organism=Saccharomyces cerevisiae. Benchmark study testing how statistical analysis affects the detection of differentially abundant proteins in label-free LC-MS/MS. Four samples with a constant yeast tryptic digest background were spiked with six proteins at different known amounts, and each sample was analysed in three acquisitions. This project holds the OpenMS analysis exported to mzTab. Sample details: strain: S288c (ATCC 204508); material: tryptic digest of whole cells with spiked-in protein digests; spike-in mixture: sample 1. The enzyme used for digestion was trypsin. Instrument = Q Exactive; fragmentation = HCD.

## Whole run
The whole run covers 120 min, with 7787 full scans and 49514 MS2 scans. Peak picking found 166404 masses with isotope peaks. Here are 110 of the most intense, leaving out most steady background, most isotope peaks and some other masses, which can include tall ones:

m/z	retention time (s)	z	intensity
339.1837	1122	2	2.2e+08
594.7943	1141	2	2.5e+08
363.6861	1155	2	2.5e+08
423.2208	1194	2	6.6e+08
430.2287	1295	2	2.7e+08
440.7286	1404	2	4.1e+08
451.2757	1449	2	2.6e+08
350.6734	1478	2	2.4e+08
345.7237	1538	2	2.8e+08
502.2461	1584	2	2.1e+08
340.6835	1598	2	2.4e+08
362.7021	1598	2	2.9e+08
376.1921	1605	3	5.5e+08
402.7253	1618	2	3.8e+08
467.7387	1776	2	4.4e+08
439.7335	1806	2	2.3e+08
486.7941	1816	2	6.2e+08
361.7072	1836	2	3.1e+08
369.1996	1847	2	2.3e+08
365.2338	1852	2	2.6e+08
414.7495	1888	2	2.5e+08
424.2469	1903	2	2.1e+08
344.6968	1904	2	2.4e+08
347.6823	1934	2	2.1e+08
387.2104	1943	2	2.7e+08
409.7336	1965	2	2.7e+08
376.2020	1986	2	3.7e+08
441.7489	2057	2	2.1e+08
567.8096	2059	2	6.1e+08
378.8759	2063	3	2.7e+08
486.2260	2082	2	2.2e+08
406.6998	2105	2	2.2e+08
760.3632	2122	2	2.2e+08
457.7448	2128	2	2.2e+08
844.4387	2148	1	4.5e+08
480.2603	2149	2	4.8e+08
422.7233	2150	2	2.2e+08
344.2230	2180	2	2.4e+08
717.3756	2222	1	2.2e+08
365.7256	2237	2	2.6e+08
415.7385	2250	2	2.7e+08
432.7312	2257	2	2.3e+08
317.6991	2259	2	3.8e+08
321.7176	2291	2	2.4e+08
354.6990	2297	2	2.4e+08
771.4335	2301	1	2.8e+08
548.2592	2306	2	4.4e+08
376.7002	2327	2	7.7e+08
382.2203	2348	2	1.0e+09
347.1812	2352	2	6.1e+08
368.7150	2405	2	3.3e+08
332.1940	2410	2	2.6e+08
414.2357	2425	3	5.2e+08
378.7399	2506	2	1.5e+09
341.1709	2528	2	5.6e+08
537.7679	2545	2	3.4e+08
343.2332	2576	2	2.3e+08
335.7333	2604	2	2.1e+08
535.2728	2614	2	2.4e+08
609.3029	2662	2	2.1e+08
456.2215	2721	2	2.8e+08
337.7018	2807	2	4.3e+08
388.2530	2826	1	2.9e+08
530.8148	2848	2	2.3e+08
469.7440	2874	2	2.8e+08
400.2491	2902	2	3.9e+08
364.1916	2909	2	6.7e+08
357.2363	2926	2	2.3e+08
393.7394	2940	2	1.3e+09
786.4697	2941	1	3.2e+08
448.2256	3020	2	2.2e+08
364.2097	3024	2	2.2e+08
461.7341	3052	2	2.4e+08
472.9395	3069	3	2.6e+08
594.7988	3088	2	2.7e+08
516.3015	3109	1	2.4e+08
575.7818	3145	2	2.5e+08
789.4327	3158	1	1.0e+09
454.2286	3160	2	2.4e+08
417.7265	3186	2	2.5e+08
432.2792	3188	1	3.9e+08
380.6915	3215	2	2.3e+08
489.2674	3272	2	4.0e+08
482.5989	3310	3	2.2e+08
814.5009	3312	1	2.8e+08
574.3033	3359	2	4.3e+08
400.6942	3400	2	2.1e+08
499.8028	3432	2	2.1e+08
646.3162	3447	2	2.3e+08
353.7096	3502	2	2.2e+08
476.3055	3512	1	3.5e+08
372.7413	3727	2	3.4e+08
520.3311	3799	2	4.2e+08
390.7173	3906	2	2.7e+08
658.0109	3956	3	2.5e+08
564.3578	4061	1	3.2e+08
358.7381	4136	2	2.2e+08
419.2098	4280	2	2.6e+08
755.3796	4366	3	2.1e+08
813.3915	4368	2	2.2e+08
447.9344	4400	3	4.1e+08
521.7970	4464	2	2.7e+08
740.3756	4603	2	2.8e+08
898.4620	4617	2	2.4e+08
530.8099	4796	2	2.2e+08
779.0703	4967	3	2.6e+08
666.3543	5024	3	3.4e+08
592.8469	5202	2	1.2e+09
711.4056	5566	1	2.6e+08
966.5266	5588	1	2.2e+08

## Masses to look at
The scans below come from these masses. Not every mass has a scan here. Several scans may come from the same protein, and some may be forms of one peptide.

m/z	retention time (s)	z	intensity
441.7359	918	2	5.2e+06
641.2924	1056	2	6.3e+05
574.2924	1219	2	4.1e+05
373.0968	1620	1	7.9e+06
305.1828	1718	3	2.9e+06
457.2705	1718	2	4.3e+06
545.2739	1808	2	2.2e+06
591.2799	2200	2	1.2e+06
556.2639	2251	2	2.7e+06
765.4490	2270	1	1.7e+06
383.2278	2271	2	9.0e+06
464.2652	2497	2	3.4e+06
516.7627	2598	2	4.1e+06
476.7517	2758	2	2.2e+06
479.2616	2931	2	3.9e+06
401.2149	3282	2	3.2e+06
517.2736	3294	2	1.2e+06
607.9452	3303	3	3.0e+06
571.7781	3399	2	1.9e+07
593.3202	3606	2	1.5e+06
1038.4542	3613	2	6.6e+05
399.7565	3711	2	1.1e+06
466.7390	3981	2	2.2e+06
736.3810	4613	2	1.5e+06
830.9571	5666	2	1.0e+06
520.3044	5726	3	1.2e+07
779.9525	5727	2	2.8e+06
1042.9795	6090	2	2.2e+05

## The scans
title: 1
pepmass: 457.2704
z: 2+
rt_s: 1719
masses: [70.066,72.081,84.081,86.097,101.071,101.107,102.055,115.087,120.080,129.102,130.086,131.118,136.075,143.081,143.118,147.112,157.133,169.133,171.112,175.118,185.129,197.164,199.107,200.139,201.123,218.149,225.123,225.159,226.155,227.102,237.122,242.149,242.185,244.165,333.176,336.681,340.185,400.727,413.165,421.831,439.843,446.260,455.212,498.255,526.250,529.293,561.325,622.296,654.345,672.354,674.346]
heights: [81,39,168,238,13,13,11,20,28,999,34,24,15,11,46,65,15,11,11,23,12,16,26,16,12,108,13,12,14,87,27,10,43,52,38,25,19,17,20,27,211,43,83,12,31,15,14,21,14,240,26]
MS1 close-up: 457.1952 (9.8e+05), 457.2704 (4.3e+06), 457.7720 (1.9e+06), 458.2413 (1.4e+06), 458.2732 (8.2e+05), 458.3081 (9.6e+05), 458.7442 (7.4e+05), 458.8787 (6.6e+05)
Peaks accounted for: [(70.066, "P immonium"), (84.081, "K-NH3 immonium"), (86.097, "L/I immonium"), (101.107, "K immonium"), (102.055, "E immonium"), (129.102, "y1-H2O+"), (130.086, "y1-NH3+"), (147.112, "y1+"), (200.139, "y2-H2O+"), (201.123, "y2-NH3+"), (218.149, "y2+"), (225.159, "b2-NH3+"), (242.185, "b2+"), (333.176, "y3+"), (336.681, "y6++"), (340.185, "b6-NH3++"), (400.727, "y7++"), (446.260, "y4+"), (455.212, "int(PEID)"), (526.250, "int(PEIDA)"), (654.345, "y6-H2O+"), (672.354, "y6+")]
Proposed sequence: IKPEIDAK
Confidence: secure
Protein: ATP synthase subunit d, mitochondrial (ATP7, P30902)

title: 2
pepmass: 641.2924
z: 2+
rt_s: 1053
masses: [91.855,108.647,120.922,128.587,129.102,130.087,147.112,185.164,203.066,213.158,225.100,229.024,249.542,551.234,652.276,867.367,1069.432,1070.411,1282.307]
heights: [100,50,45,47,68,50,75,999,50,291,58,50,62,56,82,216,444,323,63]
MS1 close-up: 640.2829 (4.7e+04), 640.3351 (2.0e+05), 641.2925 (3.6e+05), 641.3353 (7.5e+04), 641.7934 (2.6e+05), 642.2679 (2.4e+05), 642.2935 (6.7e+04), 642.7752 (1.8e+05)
Peaks accounted for: [(129.102, "y1-H2O+"), (130.087, "y1-NH3+"), (147.112, "y1+"), (185.164, "a2+"), (203.066, "int(SD)"), (213.158, "b2+"), (551.234, "y5+"), (652.276, "y6+"), (867.367, "y8+"), (1069.432, "y10+")]
Proposed sequence: LVSDSQTDDSSK
Confidence: probable
Protein: Golgin IMH1 (IMH1, Q06704)

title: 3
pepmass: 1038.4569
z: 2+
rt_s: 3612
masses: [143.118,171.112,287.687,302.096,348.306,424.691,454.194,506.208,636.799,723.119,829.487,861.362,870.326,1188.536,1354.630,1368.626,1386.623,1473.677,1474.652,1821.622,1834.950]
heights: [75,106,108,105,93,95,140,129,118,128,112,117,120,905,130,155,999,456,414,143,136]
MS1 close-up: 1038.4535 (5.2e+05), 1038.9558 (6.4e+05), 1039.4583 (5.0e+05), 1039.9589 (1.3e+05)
Peaks accounted for: [(143.118, "a2+"), (171.112, "b2+"), (302.096, "int(ADD)"), (454.194, "b5-H2O+"), (506.208, "y4+"), (1188.536, "y10+"), (1368.626, "y12-H2O+"), (1386.623, "y12+"), (1473.677, "y13+")]
Proposed sequence: GLADDMSPTPSEQQIEDDK
Confidence: probable
Protein: Golgin IMH1 (IMH1, Q06704)

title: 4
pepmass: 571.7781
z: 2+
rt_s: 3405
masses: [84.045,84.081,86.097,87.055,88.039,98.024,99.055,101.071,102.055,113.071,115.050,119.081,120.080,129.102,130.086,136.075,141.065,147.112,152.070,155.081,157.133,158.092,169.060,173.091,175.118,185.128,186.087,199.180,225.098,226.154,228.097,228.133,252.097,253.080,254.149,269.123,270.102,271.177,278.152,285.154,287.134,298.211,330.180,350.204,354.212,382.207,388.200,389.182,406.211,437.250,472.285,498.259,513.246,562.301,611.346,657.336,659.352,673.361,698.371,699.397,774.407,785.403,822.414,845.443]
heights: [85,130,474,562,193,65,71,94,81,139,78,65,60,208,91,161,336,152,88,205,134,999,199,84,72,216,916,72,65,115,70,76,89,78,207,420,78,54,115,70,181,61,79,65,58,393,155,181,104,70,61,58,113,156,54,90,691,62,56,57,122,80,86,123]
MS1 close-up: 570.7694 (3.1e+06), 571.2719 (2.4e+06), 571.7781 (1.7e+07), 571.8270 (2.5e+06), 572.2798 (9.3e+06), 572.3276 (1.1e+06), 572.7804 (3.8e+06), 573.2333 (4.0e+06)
Peaks accounted for: [(84.045, "E-H2O immonium"), (86.097, "L/I immonium"), (88.039, "D immonium"), (102.055, "a1+"), (158.092, "y1-NH3+"), (175.118, "y1+"), (498.259, "y3+"), (698.371, "y5+"), (785.403, "y6+")]
Proposed sequence: EDLSSIHWR
Confidence: favoured
Protein: Oxysterol-binding protein homolog 4 (KES1, P35844), if the peptide is right

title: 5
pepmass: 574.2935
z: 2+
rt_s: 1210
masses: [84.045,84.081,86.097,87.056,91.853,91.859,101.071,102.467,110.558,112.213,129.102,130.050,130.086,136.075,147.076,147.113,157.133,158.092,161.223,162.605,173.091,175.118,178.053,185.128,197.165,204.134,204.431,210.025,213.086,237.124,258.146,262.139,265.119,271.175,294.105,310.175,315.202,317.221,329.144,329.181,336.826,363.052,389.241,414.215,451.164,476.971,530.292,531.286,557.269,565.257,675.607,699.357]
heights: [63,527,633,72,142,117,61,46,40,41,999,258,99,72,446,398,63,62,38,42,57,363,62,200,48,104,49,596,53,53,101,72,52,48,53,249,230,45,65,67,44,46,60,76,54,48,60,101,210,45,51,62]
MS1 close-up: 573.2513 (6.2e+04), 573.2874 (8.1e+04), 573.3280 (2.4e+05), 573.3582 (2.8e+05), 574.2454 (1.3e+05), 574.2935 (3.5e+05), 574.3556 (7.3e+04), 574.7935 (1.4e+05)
Peaks accounted for: no assignments
Proposed sequence: none found

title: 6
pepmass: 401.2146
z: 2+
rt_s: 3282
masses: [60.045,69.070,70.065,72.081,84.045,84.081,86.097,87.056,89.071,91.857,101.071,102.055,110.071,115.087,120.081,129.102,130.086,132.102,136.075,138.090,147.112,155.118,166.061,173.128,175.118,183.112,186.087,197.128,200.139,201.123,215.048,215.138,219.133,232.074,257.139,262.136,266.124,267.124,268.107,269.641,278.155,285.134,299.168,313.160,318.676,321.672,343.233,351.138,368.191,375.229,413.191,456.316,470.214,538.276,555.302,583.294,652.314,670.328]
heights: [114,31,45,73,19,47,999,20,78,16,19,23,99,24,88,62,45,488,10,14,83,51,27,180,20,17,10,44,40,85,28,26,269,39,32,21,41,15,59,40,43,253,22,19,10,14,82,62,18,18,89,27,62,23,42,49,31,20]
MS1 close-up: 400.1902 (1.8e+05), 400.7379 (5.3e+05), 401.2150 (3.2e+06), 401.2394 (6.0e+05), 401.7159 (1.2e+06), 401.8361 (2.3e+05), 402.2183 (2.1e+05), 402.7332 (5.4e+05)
Peaks accounted for: [(60.045, "S immonium"), (84.045, "Q-NH3 immonium"), (86.097, "L/I immonium"), (101.071, "Q immonium"), (110.071, "H immonium"), (120.081, "F immonium"), (132.102, "y1+"), (186.087, "int(QG)"), (201.123, "y2-H2O+"), (219.133, "y2+"), (257.139, "a2+"), (266.124, "int(HQ)"), (267.124, "b2-H2O+"), (285.134, "b2+"), (299.168, "int(QGL)"), (318.676, "y6-H2O++"), (413.191, "b3+"), (470.214, "b4+"), (555.302, "a5+"), (583.294, "b5+"), (652.314, "b6-H2O+"), (670.328, "b6+")]
Proposed sequence: FHQGLSI
Confidence: secure
Protein: 6-phosphogluconolactonase-like protein 2 (SOL2, P37262)

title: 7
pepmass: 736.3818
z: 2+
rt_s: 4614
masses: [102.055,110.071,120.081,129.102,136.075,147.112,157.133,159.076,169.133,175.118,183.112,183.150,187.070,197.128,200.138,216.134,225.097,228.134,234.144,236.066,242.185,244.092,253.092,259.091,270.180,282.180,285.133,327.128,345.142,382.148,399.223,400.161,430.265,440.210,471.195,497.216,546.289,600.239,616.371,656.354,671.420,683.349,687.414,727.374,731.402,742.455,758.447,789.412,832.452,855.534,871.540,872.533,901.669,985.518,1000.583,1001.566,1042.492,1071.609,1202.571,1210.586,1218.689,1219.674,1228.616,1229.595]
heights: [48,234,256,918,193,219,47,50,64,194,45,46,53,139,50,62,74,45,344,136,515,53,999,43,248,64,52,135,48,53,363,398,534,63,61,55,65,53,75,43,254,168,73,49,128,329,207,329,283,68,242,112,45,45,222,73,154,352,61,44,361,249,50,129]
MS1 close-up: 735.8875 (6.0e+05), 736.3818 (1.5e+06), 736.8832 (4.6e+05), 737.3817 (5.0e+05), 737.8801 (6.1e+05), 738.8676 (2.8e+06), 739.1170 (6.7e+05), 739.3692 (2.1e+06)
Peaks accounted for: no assignments
Proposed sequence: not identified

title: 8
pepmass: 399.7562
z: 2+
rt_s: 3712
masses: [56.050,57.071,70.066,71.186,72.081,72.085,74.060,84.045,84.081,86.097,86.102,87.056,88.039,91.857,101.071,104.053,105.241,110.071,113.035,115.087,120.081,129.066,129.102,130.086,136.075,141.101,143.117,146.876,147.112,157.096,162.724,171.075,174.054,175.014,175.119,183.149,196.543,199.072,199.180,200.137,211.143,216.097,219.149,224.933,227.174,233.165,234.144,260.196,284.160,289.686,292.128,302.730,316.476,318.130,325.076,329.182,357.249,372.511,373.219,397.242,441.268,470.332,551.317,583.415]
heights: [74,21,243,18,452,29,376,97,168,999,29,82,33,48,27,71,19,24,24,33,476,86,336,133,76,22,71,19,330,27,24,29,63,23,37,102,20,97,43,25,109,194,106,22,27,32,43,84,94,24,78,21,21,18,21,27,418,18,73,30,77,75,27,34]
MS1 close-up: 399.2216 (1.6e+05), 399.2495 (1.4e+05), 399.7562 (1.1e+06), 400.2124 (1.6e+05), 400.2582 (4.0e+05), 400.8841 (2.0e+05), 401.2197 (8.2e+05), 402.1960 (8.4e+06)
Peaks accounted for: [(70.066, "P immonium"), (74.060, "a1+"), (84.081, "K-NH3 immonium"), (86.097, "L/I immonium"), (87.056, "N immonium"), (129.102, "y1-H2O+"), (130.086, "y1-NH3+"), (147.112, "y1+"), (183.149, "int(LP-CO)"), (199.072, "b2-NH3+"), (199.180, "int(LL-CO)"), (211.143, "int(LP)"), (216.097, "b2+"), (227.174, "int(LL)"), (260.196, "y2+"), (329.182, "b3+"), (357.249, "y3+"), (470.332, "y4+"), (583.415, "y5+")]
Proposed sequence: TNLLPLK
Confidence: secure
Protein: Glycerol-3-phosphate O-acyltransferase 1 (SCT1, P32784)

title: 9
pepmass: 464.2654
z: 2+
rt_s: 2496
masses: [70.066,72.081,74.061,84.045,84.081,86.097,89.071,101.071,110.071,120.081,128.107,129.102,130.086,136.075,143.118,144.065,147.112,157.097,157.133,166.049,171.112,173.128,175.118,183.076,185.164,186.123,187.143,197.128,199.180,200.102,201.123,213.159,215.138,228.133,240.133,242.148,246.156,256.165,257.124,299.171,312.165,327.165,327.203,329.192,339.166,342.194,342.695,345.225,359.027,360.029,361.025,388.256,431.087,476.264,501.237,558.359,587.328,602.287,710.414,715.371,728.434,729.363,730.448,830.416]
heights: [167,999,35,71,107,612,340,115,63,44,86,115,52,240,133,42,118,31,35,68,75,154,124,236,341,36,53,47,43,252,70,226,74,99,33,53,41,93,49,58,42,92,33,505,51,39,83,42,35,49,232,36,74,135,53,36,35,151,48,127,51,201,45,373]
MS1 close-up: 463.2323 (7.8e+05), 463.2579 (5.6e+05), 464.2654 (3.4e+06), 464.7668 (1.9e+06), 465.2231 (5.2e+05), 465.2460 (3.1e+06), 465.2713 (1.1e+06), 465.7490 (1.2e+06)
Peaks accounted for: [(70.066, "P immonium"), (72.081, "V immonium"), (74.061, "T immonium"), (86.097, "L/I immonium"), (175.118, "y1+"), (185.164, "a2+"), (187.143, "int(IT-CO)"), (197.128, "int(IT-H2O)"), (213.159, "b2+"), (215.138, "int(IT)"), (312.165, "y3-NH3+"), (329.192, "y3+"), (501.237, "y5+"), (602.287, "y6+"), (715.371, "y7+")]
Proposed sequence: VLITGDPGR
Confidence: favoured
Protein: PAN2-PAN3 deadenylation complex subunit PAN3 (PAN3, P36102), if the peptide is right

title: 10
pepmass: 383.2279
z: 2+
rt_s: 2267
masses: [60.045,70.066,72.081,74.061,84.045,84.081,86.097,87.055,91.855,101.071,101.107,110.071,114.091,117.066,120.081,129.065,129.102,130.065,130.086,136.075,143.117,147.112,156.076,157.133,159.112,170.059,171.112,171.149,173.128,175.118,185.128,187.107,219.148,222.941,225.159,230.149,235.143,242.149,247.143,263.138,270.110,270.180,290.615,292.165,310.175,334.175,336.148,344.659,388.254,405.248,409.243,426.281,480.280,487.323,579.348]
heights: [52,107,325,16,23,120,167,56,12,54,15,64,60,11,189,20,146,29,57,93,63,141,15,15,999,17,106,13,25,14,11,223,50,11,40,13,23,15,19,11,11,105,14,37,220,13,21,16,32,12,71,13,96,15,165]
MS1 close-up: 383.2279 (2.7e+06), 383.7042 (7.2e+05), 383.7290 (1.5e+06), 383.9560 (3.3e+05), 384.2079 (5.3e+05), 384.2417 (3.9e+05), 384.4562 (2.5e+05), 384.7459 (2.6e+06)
Peaks accounted for: [(60.045, "a1+"), (72.081, "V immonium"), (84.081, "K-NH3 immonium"), (101.107, "K immonium"), (129.102, "y1-H2O+"), (130.086, "y1-NH3+"), (136.075, "Y immonium"), (143.117, "int(VA-CO)"), (147.112, "y1+"), (159.112, "a2+"), (171.112, "int(VA)"), (187.107, "b2+"), (235.143, "int(VY-CO)"), (263.138, "int(VY)"), (270.180, "int(VVA)"), (292.165, "y2-H2O+"), (310.175, "y2+"), (334.175, "int(AVY)"), (409.243, "y3+"), (480.280, "y4+"), (579.348, "y5+")]
Proposed sequence: SVVAVYK
Confidence: secure
Protein: Actin-related protein 2/3 complex subunit 1 (ARC40, P38328)

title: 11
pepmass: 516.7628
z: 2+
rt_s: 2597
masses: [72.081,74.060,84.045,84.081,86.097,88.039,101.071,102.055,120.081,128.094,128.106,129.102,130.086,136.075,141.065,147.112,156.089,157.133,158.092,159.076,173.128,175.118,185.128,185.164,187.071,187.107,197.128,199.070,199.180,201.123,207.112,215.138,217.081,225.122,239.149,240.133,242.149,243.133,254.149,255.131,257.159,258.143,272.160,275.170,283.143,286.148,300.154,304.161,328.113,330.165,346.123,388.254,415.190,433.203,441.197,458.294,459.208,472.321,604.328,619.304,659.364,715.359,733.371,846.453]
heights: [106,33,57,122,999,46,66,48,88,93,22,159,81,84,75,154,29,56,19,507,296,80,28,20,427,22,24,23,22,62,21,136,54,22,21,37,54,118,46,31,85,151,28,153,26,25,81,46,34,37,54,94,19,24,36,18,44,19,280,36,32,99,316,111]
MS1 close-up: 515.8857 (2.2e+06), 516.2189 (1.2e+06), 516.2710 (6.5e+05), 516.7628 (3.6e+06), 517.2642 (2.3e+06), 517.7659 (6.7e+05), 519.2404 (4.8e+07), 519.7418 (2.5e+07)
Peaks accounted for: [(84.045, "E-H2O immonium"), (84.081, "K-NH3 immonium"), (86.097, "L/I immonium"), (88.039, "a1+"), (101.071, "Q immonium"), (102.055, "E immonium"), (129.102, "y1-H2O+"), (130.086, "y1-NH3+"), (147.112, "y1+"), (157.133, "int(AL-CO)"), (159.076, "a2+"), (185.128, "int(AL)"), (187.071, "b2+"), (199.070, "int(ES-H2O)"), (215.138, "int(LE-CO)"), (217.081, "int(ES)"), (225.122, "int(LE-H2O)"), (242.149, "int(IQ)"), (243.133, "int(LE)"), (257.159, "y2-H2O+"), (258.143, "y2-NH3+"), (272.160, "a3+"), (275.170, "y2+"), (300.154, "b3+"), (328.113, "int(ESE-H2O)"), (330.165, "int(LES)"), (346.123, "int(ESE)"), (388.254, "y3+"), (459.208, "int(LESE)"), (604.328, "y5+"), (715.359, "y6-H2O+"), (733.371, "y6+"), (846.453, "y7+")]
Proposed sequence: DALESEIQK
Confidence: probable
Protein: Signal recognition particle receptor subunit beta (SRP102, P36057)

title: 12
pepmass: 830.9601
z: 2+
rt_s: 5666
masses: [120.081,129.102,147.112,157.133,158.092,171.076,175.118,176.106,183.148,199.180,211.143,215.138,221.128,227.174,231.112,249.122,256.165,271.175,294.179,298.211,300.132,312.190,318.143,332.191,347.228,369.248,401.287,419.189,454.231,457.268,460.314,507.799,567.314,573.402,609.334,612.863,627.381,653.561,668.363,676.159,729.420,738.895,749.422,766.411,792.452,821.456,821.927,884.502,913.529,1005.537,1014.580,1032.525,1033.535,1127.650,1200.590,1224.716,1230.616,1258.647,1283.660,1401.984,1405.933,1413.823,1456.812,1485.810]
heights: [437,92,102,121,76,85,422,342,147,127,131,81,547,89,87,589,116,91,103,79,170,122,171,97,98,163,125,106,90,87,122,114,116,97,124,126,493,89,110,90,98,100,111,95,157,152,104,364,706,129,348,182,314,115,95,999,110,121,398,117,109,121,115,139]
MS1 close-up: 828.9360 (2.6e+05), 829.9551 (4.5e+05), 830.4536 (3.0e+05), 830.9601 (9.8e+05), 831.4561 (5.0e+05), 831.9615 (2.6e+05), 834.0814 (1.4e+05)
Peaks accounted for: [(120.081, "F immonium"), (129.102, "y1-H2O+"), (147.112, "y1+"), (183.148, "int(PI-CO)"), (199.180, "int(IL-CO)"), (211.143, "int(PI)"), (215.138, "int(IT)"), (221.128, "a2+"), (227.174, "int(IL)"), (231.112, "b2-H2O+"), (249.122, "b2+"), (294.179, "int(TPI-H2O)"), (312.190, "int(TPI)"), (318.143, "b3-H2O+"), (347.228, "y3+"), (419.189, "b4-H2O+"), (454.231, "int(PNEI)"), (457.268, "y8++"), (460.314, "y4+"), (507.799, "y9++"), (567.314, "int(PNEIL)"), (573.402, "y5+"), (612.863, "y11++"), (913.529, "y8+"), (1014.580, "y9+"), (1127.650, "y10+"), (1224.716, "y11+")]
Proposed sequence: FTSTPITPNEILSLK
Confidence: secure
Protein: Protein TEX1 (TEX1, P53851)

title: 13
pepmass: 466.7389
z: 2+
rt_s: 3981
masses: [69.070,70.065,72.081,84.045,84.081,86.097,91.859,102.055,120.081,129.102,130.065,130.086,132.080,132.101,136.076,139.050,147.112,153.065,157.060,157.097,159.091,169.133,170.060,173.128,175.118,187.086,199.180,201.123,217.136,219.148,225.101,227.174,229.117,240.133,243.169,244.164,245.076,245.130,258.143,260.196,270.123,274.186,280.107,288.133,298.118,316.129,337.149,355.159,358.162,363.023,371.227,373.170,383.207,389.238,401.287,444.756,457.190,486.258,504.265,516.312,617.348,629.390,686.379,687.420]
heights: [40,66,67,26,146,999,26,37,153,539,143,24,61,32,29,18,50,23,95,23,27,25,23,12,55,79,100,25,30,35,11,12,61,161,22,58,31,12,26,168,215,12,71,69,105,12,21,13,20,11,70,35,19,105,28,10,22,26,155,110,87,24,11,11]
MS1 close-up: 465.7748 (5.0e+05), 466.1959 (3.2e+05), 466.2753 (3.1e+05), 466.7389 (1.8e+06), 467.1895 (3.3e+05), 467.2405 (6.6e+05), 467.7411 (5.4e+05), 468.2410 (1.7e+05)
Peaks accounted for: [(84.045, "E-H2O immonium"), (84.081, "K-NH3 immonium"), (86.097, "L/I immonium"), (102.055, "a1+"), (132.101, "y1+"), (159.091, "W immonium"), (243.169, "y2-NH3+"), (260.196, "y2+"), (288.133, "a2+"), (298.118, "b2-H2O+"), (316.129, "b2+"), (355.159, "int(DEK-H2O)"), (358.162, "int(IDE)"), (371.227, "y3-H2O+"), (373.170, "int(DEK)"), (389.238, "y3+"), (486.258, "y4-H2O+"), (504.265, "y4+"), (617.348, "y5+")]
Proposed sequence: EWIDEKL
Confidence: probable
Protein: Signal recognition particle receptor subunit beta (SRP102, P36057)

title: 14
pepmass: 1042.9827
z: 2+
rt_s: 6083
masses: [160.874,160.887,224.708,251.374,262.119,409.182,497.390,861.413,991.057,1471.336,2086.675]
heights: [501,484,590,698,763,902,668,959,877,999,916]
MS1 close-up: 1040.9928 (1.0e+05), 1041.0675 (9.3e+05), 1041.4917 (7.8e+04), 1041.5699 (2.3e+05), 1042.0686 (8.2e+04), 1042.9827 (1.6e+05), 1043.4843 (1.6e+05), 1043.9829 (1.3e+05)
Peaks accounted for: [(262.119, "b2+"), (409.182, "b3+"), (861.413, "y8+")]
Proposed sequence: NFFLFDMATHPIADASC[+57.0215]K
Confidence: uncertain
Protein: Vacuolar protein sorting-associated protein 74 (VPS74, Q06385), if the peptide is right

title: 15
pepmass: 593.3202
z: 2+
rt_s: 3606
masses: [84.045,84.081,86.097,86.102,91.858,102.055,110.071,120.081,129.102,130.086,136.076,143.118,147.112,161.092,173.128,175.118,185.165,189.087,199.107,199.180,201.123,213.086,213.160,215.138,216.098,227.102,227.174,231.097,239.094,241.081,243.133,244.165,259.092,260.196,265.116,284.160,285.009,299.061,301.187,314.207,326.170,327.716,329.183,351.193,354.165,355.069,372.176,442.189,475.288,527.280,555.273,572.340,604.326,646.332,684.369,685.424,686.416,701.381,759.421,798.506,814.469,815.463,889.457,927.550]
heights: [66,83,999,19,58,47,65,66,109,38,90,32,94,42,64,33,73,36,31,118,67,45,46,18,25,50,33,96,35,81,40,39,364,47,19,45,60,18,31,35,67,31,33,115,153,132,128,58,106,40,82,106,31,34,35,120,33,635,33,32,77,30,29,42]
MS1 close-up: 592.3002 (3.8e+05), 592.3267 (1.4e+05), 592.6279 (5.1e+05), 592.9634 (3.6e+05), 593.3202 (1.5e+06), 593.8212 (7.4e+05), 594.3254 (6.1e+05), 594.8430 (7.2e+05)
Peaks accounted for: [(84.045, "E-H2O immonium"), (84.081, "K-NH3 immonium"), (86.097, "L/I immonium"), (102.055, "a1+"), (129.102, "y1-H2O+"), (130.086, "y1-NH3+"), (147.112, "y1+"), (199.107, "int(PE-CO)"), (199.180, "int(LL-CO)"), (215.138, "int(EL-CO)"), (216.098, "int(SQ)"), (227.102, "int(PE)"), (227.174, "int(LL)"), (231.097, "a2+"), (241.081, "b2-H2O+"), (243.133, "int(EL)"), (259.092, "b2+"), (260.196, "y2+"), (329.183, "int(SQL)"), (351.193, "y6++"), (354.165, "b3-H2O+"), (372.176, "b3+"), (442.189, "int(PESQ)"), (475.288, "y4+"), (555.273, "int(PESQL)"), (604.326, "y5+"), (701.381, "y6+"), (814.469, "y7+"), (927.550, "y8+")]
Proposed sequence: EELLPESQLK
Confidence: secure
Protein: DNA topoisomerase 1 (TOP1, P04786)

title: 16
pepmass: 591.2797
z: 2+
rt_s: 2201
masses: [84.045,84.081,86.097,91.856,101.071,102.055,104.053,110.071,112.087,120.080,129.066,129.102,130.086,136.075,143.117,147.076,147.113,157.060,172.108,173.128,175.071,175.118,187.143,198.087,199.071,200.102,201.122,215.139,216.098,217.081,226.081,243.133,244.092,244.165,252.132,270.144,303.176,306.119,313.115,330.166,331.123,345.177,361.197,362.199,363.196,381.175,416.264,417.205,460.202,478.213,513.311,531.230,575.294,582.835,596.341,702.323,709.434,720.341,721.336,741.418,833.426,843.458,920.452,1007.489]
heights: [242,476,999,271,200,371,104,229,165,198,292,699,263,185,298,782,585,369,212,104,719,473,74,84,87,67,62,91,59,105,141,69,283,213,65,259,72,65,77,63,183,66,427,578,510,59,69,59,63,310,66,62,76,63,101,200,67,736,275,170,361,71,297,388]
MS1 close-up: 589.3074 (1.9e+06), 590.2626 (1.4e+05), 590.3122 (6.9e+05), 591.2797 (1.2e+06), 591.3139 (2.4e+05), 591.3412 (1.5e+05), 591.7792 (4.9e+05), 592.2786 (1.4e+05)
Peaks accounted for: [(84.045, "E-H2O immonium"), (84.081, "K-NH3 immonium"), (86.097, "L/I immonium"), (102.055, "E immonium"), (129.102, "y1-H2O+"), (130.086, "y1-NH3+"), (147.076, "a2+"), (147.113, "y1+"), (157.060, "b2-H2O+"), (173.128, "int(SL-CO)"), (175.071, "b2+"), (199.071, "int(SE-H2O)"), (201.122, "int(SL)"), (215.139, "int(LE-CO)"), (217.081, "int(SE)"), (243.133, "int(LE)"), (244.092, "b3-H2O+"), (330.166, "int(SLE)"), (331.123, "b4-H2O+"), (345.177, "y3-H2O+"), (460.202, "y4-H2O+"), (478.213, "y4+"), (702.323, "y6-H2O+"), (720.341, "y6+"), (833.426, "y7+"), (920.452, "y8+"), (1007.489, "y9+")]
Proposed sequence: SSSSLELDSEK
Confidence: secure
Protein: Golgin IMH1 (IMH1, Q06704)

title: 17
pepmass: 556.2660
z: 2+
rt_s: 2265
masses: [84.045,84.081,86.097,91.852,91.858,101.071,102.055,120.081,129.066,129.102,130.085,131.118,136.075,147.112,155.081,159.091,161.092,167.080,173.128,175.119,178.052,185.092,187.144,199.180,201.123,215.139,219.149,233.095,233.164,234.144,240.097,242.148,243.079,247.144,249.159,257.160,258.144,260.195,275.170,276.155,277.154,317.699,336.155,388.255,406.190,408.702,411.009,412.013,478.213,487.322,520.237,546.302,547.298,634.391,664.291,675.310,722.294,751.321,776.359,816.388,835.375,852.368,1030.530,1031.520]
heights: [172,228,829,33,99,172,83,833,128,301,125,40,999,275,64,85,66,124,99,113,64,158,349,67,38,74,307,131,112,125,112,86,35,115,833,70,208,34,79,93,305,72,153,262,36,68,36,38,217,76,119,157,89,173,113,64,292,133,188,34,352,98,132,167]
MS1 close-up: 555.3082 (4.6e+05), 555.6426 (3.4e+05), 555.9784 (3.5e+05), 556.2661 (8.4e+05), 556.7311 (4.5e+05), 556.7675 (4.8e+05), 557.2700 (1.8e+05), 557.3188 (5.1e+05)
Peaks accounted for: [(84.081, "K-NH3 immonium"), (86.097, "L/I immonium"), (129.102, "y1-H2O+"), (130.085, "y1-NH3+"), (136.075, "Y immonium"), (147.112, "y1+"), (234.144, "y2+"), (249.159, "a2+"), (277.154, "b2+"), (406.190, "y4+"), (520.237, "y5+"), (722.294, "y7+"), (835.375, "y8+")]
Proposed sequence: YLISDNGDSK
Confidence: secure
Protein: PAN2-PAN3 deadenylation complex subunit PAN3 (PAN3, P36102)
Probably co-isolated: EMTSWSDEK, charge 2, m/z 556.73; its peaks: y2+ 276.155, y4+ 478.213, y5+ 664.291, y6+ 751.321, y7+ 852.368

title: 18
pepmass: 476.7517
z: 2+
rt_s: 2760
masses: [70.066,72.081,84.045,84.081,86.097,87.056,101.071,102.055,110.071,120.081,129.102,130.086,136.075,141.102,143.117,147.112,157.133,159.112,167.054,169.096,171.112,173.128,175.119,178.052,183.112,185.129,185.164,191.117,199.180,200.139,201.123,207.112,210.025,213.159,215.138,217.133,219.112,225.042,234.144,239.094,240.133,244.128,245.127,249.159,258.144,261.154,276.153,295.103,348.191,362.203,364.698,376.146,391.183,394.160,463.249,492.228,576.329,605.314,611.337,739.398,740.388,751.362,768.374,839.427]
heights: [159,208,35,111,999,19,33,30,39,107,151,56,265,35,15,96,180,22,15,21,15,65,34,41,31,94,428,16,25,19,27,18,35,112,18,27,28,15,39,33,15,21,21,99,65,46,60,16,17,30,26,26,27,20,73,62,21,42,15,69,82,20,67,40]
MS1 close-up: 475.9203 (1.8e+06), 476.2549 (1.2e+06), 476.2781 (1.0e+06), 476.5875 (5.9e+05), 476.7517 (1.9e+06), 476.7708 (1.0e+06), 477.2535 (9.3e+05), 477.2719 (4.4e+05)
Peaks accounted for: [(84.045, "E-H2O immonium"), (84.081, "K-NH3 immonium"), (86.097, "L/I immonium"), (102.055, "E immonium"), (129.102, "y1-H2O+"), (130.086, "y1-NH3+"), (136.075, "Y immonium"), (147.112, "y1+"), (157.133, "a2+"), (185.129, "b2+"), (215.138, "int(LT)"), (258.144, "y2-H2O+"), (276.153, "y2+"), (348.191, "b3+"), (391.183, "y3+"), (492.228, "y4+"), (605.314, "y5+"), (751.362, "y6-NH3+"), (768.374, "y6+"), (839.427, "y7+")]
Proposed sequence: LAYLTDEK
Confidence: secure
Protein: Golgin IMH1 (IMH1, Q06704)

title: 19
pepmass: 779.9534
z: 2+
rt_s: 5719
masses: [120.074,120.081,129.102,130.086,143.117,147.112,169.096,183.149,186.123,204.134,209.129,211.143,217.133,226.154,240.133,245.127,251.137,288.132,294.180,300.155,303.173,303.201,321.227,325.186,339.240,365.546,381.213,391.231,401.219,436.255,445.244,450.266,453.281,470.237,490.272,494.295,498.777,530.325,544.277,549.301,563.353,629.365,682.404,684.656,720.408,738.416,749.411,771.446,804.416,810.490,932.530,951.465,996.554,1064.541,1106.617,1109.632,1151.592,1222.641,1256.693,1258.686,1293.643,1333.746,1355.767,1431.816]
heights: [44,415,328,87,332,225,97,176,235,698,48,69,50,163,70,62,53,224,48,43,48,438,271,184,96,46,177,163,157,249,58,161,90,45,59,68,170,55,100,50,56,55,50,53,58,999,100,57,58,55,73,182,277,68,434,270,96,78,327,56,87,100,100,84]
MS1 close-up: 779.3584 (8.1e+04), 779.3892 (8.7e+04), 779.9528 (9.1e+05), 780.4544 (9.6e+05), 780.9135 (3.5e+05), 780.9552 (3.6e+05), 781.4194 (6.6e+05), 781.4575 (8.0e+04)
Peaks accounted for: [(120.081, "F immonium"), (129.102, "y1-H2O+"), (130.086, "y1-NH3+"), (147.112, "y1+"), (183.149, "int(PL-CO)"), (186.123, "y2-H2O+"), (204.134, "y2+"), (209.129, "b2-NH3+"), (211.143, "int(PL)"), (217.133, "int(PF-CO)"), (226.154, "b2+"), (245.127, "int(PF)"), (300.155, "int(LGE)"), (303.201, "y3+"), (321.227, "b3-H2O+"), (325.186, "int(PLN)"), (339.240, "b3+"), (436.255, "b4-NH3+"), (450.266, "y4+"), (453.281, "b4+"), (498.777, "b9++"), (544.277, "int(PFLGE)"), (563.353, "y5+"), (749.411, "y7+"), (810.490, "b7+"), (996.554, "b9+"), (1106.617, "y10+"), (1109.632, "b10+"), (1256.693, "b11+"), (1333.746, "y12+"), (1355.767, "b12+")]
Proposed sequence: KPLNPFLGELFVGK
Confidence: secure
Protein: Oxysterol-binding protein homolog 4 (KES1, P35844)

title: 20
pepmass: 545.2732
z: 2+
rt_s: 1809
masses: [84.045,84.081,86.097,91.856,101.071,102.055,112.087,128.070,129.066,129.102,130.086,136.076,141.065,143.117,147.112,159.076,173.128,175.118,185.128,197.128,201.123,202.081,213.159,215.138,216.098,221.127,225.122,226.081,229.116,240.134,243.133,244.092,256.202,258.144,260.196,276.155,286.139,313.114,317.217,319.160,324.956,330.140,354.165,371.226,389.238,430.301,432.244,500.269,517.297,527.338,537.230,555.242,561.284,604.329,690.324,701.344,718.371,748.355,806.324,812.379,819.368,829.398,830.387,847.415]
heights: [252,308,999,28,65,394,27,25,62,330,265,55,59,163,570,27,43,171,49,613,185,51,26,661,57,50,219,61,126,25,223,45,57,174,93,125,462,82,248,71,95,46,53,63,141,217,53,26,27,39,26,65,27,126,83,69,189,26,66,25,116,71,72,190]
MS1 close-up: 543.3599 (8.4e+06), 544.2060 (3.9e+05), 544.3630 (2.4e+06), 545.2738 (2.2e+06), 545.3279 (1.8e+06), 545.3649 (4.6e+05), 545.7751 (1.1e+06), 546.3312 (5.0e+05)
Peaks accounted for: [(84.045, "E-H2O immonium"), (84.081, "K-NH3 immonium"), (86.097, "L/I immonium"), (101.071, "Q immonium"), (102.055, "a1+"), (129.102, "y1-H2O+"), (130.086, "y1-NH3+"), (147.112, "y1+"), (202.081, "int(NS)"), (215.138, "a2+"), (216.098, "int(SQ)"), (225.122, "b2-H2O+"), (226.081, "int(EN-H2O)"), (243.133, "b2+"), (244.092, "int(EN)"), (258.144, "y2-H2O+"), (276.155, "y2+"), (330.140, "int(NSQ)"), (354.165, "b3-H2O+"), (371.226, "y3-H2O+"), (389.238, "y3+"), (500.269, "y4-NH3+"), (517.297, "y4+"), (555.242, "b5-H2O+"), (604.329, "y5+"), (701.344, "y6-NH3+"), (718.371, "y6+"), (829.398, "y7-H2O+"), (830.387, "y7-NH3+"), (847.415, "y7+")]
Proposed sequence: ELENSQLEK
Confidence: secure
Protein: Golgin IMH1 (IMH1, Q06704)

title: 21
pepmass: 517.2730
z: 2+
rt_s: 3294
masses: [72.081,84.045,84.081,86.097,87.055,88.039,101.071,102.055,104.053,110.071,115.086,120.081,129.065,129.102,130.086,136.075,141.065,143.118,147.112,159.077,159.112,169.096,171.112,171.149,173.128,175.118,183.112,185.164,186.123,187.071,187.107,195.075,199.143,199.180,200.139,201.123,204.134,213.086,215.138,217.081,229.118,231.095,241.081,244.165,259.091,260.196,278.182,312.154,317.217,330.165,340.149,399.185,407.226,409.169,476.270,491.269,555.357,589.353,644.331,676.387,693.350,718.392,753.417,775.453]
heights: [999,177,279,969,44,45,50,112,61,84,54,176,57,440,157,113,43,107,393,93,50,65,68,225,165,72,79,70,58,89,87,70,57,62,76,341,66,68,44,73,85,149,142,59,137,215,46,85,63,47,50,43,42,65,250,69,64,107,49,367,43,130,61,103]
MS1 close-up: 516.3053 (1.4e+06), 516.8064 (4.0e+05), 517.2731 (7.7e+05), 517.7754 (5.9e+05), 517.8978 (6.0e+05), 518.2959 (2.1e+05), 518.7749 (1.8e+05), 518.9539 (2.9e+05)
Peaks accounted for: [(72.081, "V immonium"), (84.045, "E-H2O immonium"), (84.081, "K-NH3 immonium"), (86.097, "L/I immonium"), (102.055, "a1+"), (129.102, "y1-H2O+"), (130.086, "y1-NH3+"), (147.112, "y1+"), (159.112, "int(VS-CO)"), (169.096, "int(VS-H2O)"), (173.128, "int(SI-CO)"), (183.112, "int(SI-H2O)"), (187.107, "int(VS)"), (201.123, "int(SI)"), (217.081, "int(SE)"), (229.118, "int(EV)"), (231.095, "a2+"), (241.081, "b2-H2O+"), (259.091, "b2+"), (260.196, "y2+"), (330.165, "a3+"), (340.149, "b3-H2O+"), (476.270, "y4+"), (589.353, "y5+"), (676.387, "y6+"), (775.453, "y7+")]
Proposed sequence: EEVSISELK
Confidence: secure
Protein: Golgin IMH1 (IMH1, Q06704)

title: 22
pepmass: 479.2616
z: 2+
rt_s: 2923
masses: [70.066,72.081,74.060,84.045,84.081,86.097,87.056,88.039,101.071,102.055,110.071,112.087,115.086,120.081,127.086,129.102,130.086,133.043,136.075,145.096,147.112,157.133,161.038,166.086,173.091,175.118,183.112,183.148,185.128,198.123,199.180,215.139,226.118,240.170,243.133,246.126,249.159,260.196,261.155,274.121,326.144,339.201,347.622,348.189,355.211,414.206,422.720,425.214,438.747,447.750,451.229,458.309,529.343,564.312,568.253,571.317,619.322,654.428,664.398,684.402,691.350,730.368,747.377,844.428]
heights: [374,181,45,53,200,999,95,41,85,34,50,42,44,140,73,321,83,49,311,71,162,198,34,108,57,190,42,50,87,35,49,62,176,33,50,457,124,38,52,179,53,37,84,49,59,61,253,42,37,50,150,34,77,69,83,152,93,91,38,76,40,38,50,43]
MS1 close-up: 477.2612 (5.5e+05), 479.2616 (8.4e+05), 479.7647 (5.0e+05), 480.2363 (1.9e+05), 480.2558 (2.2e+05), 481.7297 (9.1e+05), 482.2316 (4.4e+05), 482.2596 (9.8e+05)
Peaks accounted for: [(70.066, "P immonium"), (84.045, "Q-NH3 immonium"), (84.081, "K-NH3 immonium"), (86.097, "L/I immonium"), (87.056, "N immonium"), (101.071, "Q immonium"), (129.102, "y1-H2O+"), (130.086, "y1-NH3+"), (147.112, "y1+"), (183.148, "a2+"), (261.155, "y2+"), (339.201, "b3+"), (414.206, "y7-NH3++"), (422.720, "y7++"), (619.322, "y5+"), (747.377, "y6+"), (844.428, "y7+")]
Proposed sequence: IPQINMNK
Confidence: secure
Protein: LAS seventeen-binding protein 5 (LSB5, P25369)

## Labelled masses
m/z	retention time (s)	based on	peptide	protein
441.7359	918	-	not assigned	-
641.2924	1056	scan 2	LVSDSQTDDSSK	IMH1
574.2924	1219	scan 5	not assigned	-
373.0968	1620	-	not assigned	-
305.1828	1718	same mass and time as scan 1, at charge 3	IKPEIDAK	ATP7
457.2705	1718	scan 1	IKPEIDAK	ATP7
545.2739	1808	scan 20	ELENSQLEK	IMH1
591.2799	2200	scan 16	SSSSLELDSEK	IMH1
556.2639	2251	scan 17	YLISDNGDSK	PAN3
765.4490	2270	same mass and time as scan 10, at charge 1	SVVAVYK	ARC40
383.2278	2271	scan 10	SVVAVYK	ARC40
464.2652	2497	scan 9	VLITGDPGR (uncertain)	PAN3, if the peptide is right
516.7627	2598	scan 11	DALESEIQK	SRP102
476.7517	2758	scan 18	LAYLTDEK	IMH1
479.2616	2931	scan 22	IPQINMNK	LSB5
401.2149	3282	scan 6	FHQGLSI	SOL2
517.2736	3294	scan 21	EEVSISELK	IMH1
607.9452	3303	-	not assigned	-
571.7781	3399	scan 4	EDLSSIHWR (uncertain)	KES1, if the peptide is right
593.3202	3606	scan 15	EELLPESQLK	TOP1
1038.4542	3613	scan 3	GLADDMSPTPSEQQIEDDK	IMH1
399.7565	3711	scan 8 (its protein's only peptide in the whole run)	TNLLPLK	SCT1 (rests on one peptide)
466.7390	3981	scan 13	EWIDEKL	SRP102
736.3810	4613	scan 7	not assigned	-
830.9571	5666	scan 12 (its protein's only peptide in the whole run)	FTSTPITPNEILSLK	TEX1 (rests on one peptide)
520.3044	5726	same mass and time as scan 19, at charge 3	KPLNPFLGELFVGK	KES1
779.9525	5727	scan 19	KPLNPFLGELFVGK	KES1
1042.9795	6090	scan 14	NFFLFDMATHPIADASC[+57.0215]K (uncertain)	VPS74, if the peptide is right

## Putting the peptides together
- Scans 2, 3, 16, 18, 20 and 21: 6 peptides of Golgin IMH1 (IMH1, Q06704). These scans cover residues 19-37, 203-211, 358-366, 658-669, 677-684 and 854-864 of its 911 residues.
- Scans 11 and 13: 2 peptides of Signal recognition particle receptor subunit beta (SRP102, P36057). These scans cover residues 169-177 and 238-244 of its 244 residues.